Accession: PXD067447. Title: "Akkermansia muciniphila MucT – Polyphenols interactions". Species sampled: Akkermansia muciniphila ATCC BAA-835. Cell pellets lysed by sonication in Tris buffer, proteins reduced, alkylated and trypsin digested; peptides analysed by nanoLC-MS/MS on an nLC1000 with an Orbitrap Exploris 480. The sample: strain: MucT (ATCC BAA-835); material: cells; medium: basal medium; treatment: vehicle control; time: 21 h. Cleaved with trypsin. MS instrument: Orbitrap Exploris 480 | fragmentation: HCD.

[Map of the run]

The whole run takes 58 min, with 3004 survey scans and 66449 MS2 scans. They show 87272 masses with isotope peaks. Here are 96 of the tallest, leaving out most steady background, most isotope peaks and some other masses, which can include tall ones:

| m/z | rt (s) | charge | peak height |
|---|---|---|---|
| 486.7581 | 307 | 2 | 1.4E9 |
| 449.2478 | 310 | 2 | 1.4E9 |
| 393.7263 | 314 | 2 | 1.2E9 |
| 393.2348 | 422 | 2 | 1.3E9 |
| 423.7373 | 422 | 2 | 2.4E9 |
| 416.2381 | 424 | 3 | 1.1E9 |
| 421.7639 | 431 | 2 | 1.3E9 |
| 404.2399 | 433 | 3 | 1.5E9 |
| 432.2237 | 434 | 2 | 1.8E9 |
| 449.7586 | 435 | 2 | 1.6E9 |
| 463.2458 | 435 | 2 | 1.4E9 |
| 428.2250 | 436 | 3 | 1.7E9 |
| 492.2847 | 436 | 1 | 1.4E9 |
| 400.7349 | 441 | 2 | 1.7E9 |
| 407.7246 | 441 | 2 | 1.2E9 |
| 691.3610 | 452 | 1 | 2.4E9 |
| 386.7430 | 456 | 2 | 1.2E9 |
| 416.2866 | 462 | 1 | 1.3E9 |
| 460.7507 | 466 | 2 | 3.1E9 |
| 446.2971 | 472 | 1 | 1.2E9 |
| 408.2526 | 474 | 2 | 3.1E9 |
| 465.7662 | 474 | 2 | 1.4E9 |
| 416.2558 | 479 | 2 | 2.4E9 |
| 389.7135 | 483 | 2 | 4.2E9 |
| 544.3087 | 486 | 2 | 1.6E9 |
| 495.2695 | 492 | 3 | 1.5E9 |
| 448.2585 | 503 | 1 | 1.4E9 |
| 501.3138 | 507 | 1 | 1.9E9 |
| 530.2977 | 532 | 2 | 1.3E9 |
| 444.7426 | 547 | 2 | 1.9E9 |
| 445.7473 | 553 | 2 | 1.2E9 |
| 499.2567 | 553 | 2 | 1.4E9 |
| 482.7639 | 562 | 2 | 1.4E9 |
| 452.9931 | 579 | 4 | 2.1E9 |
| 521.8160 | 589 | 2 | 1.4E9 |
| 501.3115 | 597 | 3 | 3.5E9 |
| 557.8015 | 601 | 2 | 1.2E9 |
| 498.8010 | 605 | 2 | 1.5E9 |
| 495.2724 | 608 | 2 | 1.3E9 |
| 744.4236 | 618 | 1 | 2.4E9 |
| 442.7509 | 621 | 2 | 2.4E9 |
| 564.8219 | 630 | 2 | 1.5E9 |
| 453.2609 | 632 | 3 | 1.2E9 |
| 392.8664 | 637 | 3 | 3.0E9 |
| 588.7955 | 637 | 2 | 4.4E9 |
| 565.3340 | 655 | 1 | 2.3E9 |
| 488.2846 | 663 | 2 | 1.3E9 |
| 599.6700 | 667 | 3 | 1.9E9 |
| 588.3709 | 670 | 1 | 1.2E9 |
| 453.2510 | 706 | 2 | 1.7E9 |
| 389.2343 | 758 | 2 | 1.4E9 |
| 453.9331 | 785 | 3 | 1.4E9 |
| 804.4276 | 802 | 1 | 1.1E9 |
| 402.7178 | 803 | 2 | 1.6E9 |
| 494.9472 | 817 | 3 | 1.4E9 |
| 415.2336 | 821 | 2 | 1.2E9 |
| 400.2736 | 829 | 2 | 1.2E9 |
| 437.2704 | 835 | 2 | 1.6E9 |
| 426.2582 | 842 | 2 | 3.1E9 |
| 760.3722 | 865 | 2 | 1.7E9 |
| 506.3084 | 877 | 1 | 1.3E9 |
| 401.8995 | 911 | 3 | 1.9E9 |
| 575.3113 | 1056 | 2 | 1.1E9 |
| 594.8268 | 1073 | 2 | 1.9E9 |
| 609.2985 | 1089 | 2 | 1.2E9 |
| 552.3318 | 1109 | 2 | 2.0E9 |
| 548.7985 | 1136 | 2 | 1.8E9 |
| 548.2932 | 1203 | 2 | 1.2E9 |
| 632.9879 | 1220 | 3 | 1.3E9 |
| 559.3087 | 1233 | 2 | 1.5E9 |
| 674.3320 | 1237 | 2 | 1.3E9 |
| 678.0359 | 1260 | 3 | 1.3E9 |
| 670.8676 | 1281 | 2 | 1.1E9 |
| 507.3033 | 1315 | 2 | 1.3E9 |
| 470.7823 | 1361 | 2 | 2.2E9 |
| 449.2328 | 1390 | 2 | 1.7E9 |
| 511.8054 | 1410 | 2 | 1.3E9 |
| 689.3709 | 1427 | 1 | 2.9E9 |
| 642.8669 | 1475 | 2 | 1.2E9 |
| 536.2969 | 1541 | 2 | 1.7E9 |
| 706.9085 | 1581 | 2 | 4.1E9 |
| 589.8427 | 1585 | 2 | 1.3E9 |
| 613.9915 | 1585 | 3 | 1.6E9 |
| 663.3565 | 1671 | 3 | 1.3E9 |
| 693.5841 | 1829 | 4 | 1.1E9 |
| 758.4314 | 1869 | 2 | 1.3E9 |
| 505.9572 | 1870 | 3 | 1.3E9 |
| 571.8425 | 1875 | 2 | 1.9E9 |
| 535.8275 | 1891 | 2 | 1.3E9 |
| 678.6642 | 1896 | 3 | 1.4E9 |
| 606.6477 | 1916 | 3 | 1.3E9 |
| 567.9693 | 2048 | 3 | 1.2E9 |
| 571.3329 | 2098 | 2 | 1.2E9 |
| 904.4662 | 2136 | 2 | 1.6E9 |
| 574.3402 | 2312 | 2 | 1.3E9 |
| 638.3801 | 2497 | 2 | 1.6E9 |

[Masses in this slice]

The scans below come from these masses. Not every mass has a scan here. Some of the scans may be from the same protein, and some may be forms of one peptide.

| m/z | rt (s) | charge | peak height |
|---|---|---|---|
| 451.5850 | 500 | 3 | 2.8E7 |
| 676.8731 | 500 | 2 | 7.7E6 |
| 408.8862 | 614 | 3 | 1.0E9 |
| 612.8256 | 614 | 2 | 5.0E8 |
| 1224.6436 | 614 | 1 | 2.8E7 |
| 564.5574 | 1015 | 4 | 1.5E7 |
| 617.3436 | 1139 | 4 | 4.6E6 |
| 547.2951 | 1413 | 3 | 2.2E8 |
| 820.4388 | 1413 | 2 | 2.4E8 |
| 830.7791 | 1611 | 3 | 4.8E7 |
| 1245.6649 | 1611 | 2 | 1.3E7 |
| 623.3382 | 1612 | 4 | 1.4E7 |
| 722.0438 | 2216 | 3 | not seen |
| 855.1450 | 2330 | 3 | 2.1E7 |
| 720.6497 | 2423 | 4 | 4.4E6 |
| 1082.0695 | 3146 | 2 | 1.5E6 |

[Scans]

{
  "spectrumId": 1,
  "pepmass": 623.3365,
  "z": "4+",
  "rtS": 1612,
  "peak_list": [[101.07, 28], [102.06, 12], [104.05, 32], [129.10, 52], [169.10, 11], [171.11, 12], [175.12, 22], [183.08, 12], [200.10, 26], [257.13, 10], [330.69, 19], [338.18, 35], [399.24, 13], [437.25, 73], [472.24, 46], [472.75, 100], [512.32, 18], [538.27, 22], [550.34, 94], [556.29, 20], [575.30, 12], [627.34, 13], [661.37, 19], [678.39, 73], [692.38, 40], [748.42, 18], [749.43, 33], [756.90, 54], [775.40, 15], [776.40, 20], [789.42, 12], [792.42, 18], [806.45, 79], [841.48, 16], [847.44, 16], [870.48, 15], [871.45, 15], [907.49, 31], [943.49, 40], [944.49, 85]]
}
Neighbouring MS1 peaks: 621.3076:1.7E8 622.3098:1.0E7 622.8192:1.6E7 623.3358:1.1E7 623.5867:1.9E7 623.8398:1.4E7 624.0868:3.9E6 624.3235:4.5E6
Sequence: AQKAIDTLKLEGDEATGAQIVYR
Certainty: very strong, 99%
Fragment ions:
ion	m/z
y4	550.34
y7	806.45
y3	437.25
y5	678.39
b14++	756.90
b13++	692.38
y2	338.18
y6	749.43
y8	907.49
immonium Q	101.07
b2	200.10
y1	175.12
y5-NH3	661.37
b5	512.32
b15++	792.42
b8	841.48
b17++	871.45
b6	627.34
b4	399.24
b2-NH3	183.08
immonium E	102.06

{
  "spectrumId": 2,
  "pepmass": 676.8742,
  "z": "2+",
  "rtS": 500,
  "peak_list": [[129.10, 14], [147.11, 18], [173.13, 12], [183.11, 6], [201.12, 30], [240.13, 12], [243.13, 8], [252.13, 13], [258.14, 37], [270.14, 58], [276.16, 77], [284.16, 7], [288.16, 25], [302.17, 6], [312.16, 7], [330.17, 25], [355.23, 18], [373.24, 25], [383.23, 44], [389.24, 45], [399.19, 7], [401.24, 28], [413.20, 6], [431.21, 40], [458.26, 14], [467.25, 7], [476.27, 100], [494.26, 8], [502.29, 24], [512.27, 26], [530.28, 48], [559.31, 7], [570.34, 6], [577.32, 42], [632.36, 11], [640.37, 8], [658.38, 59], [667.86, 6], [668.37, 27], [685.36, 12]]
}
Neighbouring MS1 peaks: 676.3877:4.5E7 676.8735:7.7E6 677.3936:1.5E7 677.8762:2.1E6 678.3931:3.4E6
Sequence: KARVDDALHATR
Certainty: strong, 90%
Fragment ions:
ion	m/z
b10-H2O++	530.28
y10++	577.32
y6	668.37
b6	685.36
p-H2O++	667.86
b2-NH3	183.11
b5	570.34

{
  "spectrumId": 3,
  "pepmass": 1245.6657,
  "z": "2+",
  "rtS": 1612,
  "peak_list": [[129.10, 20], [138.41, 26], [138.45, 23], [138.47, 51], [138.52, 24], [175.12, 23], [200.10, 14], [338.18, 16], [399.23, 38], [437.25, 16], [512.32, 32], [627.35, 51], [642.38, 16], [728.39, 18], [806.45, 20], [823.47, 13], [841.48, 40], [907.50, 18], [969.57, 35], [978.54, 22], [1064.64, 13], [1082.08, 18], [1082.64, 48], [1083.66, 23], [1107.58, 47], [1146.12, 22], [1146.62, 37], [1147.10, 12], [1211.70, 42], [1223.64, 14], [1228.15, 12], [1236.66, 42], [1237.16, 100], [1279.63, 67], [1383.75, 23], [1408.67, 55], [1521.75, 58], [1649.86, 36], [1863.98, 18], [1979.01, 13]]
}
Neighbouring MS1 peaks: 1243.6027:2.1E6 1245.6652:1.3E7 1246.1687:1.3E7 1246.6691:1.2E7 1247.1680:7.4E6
The same neutral mass as scan 1, at another charge and at about the same time. Shared peaks include scan 1's b5, b6, b8, y1, y2, y3, y7 and y8.
Sequence: AQKAIDTLKLEGDEATGAQIVYR
Certainty: very strong, 99%
Fragment ions:
ion	m/z
p-NH3++	1237.16
y12	1279.63
y14	1521.75
y13	1408.67
b6	627.35
y10	1107.58
b11	1211.70
p-H2O++	1236.66
b8	841.48
b4	399.23
y21++ 13C	1146.62
y15	1649.86
b9	969.57
b5	512.32
y1	175.12
b13	1383.75
y21++	1146.12
y9	978.54
y7	806.45
y17	1863.98
y8	907.50
b7	728.39
y2	338.18
y3	437.25
b2	200.10
b8-H2O	823.47
b10-H2O	1064.64
y18	1979.01

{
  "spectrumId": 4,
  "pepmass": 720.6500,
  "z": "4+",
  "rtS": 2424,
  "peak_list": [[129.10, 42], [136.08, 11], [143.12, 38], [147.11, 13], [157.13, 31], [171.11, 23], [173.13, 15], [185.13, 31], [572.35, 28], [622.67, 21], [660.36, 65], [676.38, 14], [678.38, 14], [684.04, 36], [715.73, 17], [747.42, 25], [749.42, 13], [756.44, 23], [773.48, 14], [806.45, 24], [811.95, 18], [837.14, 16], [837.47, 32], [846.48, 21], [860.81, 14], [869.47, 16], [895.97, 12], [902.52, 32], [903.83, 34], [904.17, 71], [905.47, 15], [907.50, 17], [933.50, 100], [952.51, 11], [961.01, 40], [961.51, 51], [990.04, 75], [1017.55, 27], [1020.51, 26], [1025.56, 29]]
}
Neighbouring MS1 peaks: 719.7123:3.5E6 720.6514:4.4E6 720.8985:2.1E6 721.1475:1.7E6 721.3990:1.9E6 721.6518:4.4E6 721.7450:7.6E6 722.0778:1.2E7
Sequence: AVEAPLRQLACNAGREGALIVANVKGMK
Certainty: strong, 90%
Fragment ions:
ion	m/z
y26+++ 13C	904.17
b19++ 13C	961.51
y1-H2O	129.10
b19++	961.01
a2	143.12
y26+++	903.83
y24+++ 13C	837.47
y11++	572.35
b20++	1017.55
y7	747.42
b24+++	806.45
b2	171.11
y8	846.48
y24+++	837.14
y6	676.38
y25+++	860.81
y1	147.11
b18-NH3++	895.97
b19-NH3++	952.51

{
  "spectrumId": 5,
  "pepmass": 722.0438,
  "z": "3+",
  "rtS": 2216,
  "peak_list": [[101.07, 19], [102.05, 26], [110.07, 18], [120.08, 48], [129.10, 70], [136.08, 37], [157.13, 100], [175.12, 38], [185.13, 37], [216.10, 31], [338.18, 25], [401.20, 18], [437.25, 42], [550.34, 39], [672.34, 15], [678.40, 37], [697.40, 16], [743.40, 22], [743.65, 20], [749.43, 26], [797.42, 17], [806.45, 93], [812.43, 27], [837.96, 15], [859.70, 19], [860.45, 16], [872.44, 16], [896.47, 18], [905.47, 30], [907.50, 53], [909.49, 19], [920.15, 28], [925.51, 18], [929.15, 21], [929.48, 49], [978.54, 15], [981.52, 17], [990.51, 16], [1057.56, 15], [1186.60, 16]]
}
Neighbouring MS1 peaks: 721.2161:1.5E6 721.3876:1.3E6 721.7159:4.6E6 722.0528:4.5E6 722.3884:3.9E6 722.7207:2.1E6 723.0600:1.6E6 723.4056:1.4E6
Sequence: unidentified

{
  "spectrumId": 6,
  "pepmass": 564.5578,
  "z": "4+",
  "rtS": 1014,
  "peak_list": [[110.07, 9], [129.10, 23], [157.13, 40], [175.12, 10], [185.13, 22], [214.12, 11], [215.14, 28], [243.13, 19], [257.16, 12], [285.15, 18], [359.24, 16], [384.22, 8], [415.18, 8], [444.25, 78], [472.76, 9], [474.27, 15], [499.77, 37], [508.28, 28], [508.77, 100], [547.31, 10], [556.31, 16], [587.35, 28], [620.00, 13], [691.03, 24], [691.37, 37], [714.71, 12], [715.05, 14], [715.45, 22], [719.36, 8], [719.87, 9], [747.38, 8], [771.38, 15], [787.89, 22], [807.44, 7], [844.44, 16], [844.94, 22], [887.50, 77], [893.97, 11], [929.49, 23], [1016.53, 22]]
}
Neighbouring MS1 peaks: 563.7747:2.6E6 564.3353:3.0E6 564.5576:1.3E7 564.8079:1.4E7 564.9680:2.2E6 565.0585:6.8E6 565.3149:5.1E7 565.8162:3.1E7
Sequence: LAGGVAVIHVGAATETEM(+15.99)KEKK
Certainty: strong, 90%
Fragment ions:
ion	m/z
a2	157.13
y20+++ 13C	691.37
y20+++	691.03
y1-H2O	129.10
y17++	929.49
y14++	787.89
y15++ 13C	844.94
b2	185.13
AGGV internal	285.15
y15++	844.44
y17+++	620.00
y21+++	714.71
y16++	893.97
GGV internal	214.12
y13++ 13C	719.87
immonium H	110.07
y13++	719.36
Apparently also in the isolation window: IEGDKLDLAR/2 at m/z 565.31, with y1 175.12, b2 243.13, y3 359.24, b4 415.18, y4 474.27, y5 587.35, b7 771.38, y8 887.50, y9 1016.53

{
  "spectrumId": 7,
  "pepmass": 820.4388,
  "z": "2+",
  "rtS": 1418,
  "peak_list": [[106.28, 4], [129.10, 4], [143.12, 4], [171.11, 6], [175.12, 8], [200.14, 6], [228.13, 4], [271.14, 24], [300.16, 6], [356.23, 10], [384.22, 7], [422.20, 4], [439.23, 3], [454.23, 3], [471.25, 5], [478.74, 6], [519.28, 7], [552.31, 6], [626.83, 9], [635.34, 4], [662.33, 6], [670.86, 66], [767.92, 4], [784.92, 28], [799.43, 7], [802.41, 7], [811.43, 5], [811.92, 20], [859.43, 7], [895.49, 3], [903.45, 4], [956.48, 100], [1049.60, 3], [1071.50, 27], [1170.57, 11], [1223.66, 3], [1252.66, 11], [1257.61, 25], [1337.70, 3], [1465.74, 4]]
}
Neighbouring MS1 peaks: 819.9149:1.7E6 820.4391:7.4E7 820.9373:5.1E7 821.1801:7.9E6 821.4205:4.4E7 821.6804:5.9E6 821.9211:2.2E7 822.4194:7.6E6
Sequence: AVEAPLRQLAC(+71.04)NAGR
Certainty: moderate, 70%
Fragment ions:
ion	m/z
y12++	670.86
y14++	784.92
p-NH3++	811.92
y11-NH3	1252.66
y11-NH3++	626.83
y1	175.12
b3	300.16
b2	171.11
p-H2O++	811.43
y11++	635.34
y8	903.45
a2	143.12
b14	1465.74
b10	1049.60
b12	1337.70
b11	1223.66

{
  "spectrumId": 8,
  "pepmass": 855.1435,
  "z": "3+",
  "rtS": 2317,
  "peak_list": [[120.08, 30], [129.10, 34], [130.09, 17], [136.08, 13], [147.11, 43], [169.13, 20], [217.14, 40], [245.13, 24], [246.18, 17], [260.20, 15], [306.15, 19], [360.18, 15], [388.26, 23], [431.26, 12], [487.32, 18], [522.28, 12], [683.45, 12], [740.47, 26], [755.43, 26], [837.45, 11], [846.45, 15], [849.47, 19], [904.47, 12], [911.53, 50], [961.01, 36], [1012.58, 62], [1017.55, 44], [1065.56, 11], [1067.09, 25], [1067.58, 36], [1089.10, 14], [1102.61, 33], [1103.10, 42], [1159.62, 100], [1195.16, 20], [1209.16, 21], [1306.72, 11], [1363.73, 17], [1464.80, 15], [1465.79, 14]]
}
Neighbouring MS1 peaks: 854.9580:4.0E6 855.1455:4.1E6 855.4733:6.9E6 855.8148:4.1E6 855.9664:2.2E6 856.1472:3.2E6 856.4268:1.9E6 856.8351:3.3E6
Compared with scan 4, the neutral mass is about 316.16 Da lighter. Recurring here: that scan's b19++, b20++ and y1. Moved by the same mass, divided by the ion's charge: scan 4's y7 to 431.26 (y4 here), y25+++ to 755.43 (y22+++ here).
Sequence: AVEAPLRQLACNAGREGALIVANVK
Certainty: strong, 90%
Fragment ions:
ion	m/z
b23++	1159.62
b20++	1017.55
y1	147.11
b21++ 13C	1067.58
b19++	961.01
y1-H2O	129.10
b22++	1102.61
y22+++	755.43
b21++	1067.09
b24++	1209.16
p-NH3+++	849.47
y1-NH3	130.09
y2	246.18
b18++	904.47
y4	431.26

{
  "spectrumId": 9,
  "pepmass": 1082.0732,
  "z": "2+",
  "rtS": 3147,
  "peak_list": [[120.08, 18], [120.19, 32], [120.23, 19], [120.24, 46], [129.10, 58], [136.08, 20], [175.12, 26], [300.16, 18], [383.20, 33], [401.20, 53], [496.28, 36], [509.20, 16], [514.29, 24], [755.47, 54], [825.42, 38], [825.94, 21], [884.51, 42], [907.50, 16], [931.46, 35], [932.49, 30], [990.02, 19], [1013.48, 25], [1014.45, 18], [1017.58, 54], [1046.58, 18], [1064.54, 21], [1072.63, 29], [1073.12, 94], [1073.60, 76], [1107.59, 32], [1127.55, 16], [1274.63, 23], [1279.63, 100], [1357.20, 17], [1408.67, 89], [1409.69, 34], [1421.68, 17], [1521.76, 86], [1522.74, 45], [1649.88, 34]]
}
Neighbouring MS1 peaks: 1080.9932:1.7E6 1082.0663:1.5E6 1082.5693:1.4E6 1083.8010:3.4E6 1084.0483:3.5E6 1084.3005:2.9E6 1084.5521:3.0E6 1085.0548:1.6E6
Relative to scan 3, this peptide measures about 327.18 Da lighter. Shared peaks include that scan's y1, y8, y10, y12, y13 and y14. Moved by the same mass: scan 3's b6 to 300.16 (b3 here), b7 to 401.20 (b4 here), b8 to 514.29 (b5 here), b11 to 884.51 (b8 here).
Sequence: AIDTLKLEGDEATGAQIVYR
Certainty: very strong, 99%
Fragment ions:
ion	m/z
y12	1279.63
y13	1408.67
y14	1521.76
b7	755.47
b4	401.20
b8	884.51
y15++	825.42
b5-H2O	496.28
b4-H2O	383.20
y10	1107.59
y17++	932.49
y1	175.12
b5	514.29
immonium Y	136.08
y18++	990.02
b3	300.16
y8	907.50

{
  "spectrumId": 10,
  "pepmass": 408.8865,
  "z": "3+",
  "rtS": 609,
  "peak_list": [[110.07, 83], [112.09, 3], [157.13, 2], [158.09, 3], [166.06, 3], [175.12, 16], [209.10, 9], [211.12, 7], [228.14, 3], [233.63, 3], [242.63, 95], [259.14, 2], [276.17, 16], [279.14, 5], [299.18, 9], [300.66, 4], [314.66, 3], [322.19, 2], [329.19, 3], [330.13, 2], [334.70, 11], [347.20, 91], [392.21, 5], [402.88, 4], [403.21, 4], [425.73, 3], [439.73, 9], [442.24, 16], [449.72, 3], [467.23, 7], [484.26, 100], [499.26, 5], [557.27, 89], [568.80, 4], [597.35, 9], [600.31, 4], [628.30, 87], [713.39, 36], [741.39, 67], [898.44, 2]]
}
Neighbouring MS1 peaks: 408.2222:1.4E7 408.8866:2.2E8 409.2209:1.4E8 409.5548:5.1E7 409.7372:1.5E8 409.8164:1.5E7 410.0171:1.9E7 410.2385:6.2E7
Sequence: ARVDDALHATR
Certainty: very strong, 99%
Fragment ions:
ion	m/z
y4	484.26
y4++	242.63
y3	347.20
b5	557.27
b6	628.30
immonium H	110.07
b7	741.39
a7	713.39
y2	276.17
b4	442.24
y1	175.12
y6++	334.70
y5	597.35
HA internal	209.10
y5++	299.18
b8++	439.73
b2-NH3	211.12
y4-NH3	467.23
y7++	392.21
b5++	279.14
y9++	499.26
p-NH3+++	403.21
a6	600.31
y10-NH3++	568.80
p-H2O+++	402.88
y8++	449.72
y3-H2O	329.19
b2	228.14
y4-H2O++	233.63
y1-NH3	158.09
immonium R-NH3	112.09
b6++	314.66
y2-NH3	259.14
ALH internal	322.19
y8	898.44
VDD internal	330.13

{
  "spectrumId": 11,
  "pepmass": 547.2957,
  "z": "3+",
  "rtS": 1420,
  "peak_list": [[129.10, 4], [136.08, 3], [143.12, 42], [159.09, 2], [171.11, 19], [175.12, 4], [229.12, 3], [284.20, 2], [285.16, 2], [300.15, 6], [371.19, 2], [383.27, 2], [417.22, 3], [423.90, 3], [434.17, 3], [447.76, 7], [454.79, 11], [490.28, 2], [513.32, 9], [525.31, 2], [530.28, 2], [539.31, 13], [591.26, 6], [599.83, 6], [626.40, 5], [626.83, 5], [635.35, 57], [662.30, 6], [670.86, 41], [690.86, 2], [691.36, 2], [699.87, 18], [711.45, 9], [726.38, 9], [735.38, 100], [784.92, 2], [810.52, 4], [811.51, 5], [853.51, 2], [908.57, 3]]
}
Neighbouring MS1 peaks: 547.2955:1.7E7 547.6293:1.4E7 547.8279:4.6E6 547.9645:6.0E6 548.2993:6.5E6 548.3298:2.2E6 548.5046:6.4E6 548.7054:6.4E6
Sequence: AVEAPLRQLAC(+71.04)NAGR
Certainty: moderate, 75%
Fragment ions:
ion	m/z
y13++	735.38
y11++	635.35
a2	143.12
y12++	670.86
b2	171.11
y13-H2O++	726.38
b3	300.15
y5	591.26
y6	662.30
y11-NH3++	626.83
y1	175.12
y4	417.22
VE internal	229.12
y14++	784.92
y9++	530.28

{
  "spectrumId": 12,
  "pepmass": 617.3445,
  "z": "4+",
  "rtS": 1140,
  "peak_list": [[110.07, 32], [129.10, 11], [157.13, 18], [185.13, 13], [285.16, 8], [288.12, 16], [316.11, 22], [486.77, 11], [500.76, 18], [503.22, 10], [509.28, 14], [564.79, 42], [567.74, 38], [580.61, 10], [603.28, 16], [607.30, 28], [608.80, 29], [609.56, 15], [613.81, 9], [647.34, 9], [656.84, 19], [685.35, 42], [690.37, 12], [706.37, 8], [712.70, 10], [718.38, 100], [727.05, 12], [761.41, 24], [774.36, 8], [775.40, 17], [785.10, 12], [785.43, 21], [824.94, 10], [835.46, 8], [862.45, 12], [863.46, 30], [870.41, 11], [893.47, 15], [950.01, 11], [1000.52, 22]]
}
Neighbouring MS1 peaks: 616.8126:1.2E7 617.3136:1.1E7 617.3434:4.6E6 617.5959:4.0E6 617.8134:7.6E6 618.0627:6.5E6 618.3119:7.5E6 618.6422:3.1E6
Compared with scan 6, the neutral mass is about 211.15 Da heavier. The peaks in common include scan 6's b2. Shifted by that mass, divided by the ion's charge: that scan's y13++ to 824.94 (y15++ here), y14++ to 893.47 (y16++ here), y15++ to 950.01 (y17++ here), y17+++ to 690.37 (y19+++ here), y20+++ to 761.41 (y22+++ here).
Sequence: LAGGVAVIHVGAATETEMKEKKAR
Certainty: strong, 90%
Fragment ions:
ion	m/z
immonium H	110.07
y22+++	761.41
y23+++ 13C	785.43
a2	157.13
y14++	775.40
y16++	893.47
b2	185.13
y19+++	690.37
y23+++	785.10
y17++	950.01
y15++	824.94
AGGV internal	285.16

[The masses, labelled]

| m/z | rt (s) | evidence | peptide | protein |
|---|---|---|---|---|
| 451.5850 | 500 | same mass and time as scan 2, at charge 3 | KARVDDALHATR | groEL |
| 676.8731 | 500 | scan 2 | KARVDDALHATR | groEL |
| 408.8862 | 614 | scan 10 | ARVDDALHATR | groEL |
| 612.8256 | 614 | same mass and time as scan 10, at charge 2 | ARVDDALHATR | groEL |
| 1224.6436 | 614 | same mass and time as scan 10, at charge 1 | ARVDDALHATR | groEL |
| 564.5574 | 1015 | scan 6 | LAGGVAVIHVGAATETEM(+15.99)KEKK | groEL |
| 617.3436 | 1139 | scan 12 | LAGGVAVIHVGAATETEMKEKKAR | groEL |
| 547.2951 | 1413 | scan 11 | AVEAPLRQLAC(+71.04)NAGR (uncertain) | groEL, if the peptide is right |
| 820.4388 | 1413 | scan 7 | AVEAPLRQLAC(+71.04)NAGR (uncertain) | groEL, if the peptide is right |
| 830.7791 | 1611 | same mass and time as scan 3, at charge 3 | AQKAIDTLKLEGDEATGAQIVYR | groEL |
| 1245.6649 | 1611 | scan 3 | AQKAIDTLKLEGDEATGAQIVYR | groEL |
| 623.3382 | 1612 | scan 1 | AQKAIDTLKLEGDEATGAQIVYR | groEL |
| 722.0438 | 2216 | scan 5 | no label | - |
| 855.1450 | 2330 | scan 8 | AVEAPLRQLACNAGREGALIVANVK | groEL |
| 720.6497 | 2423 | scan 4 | AVEAPLRQLACNAGREGALIVANVKGMK | groEL |
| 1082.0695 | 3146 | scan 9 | AIDTLKLEGDEATGAQIVYR | groEL |

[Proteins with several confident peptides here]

- Scans 1, 2, 3, 4, 6, 8, 9, 10 and 12: 8 peptides of Chaperonin GroEL (groEL, B2UKV8). These scans cover residues 371-403 and 421-471 of its 550 residues. Scans 7 and 11 may belong here too.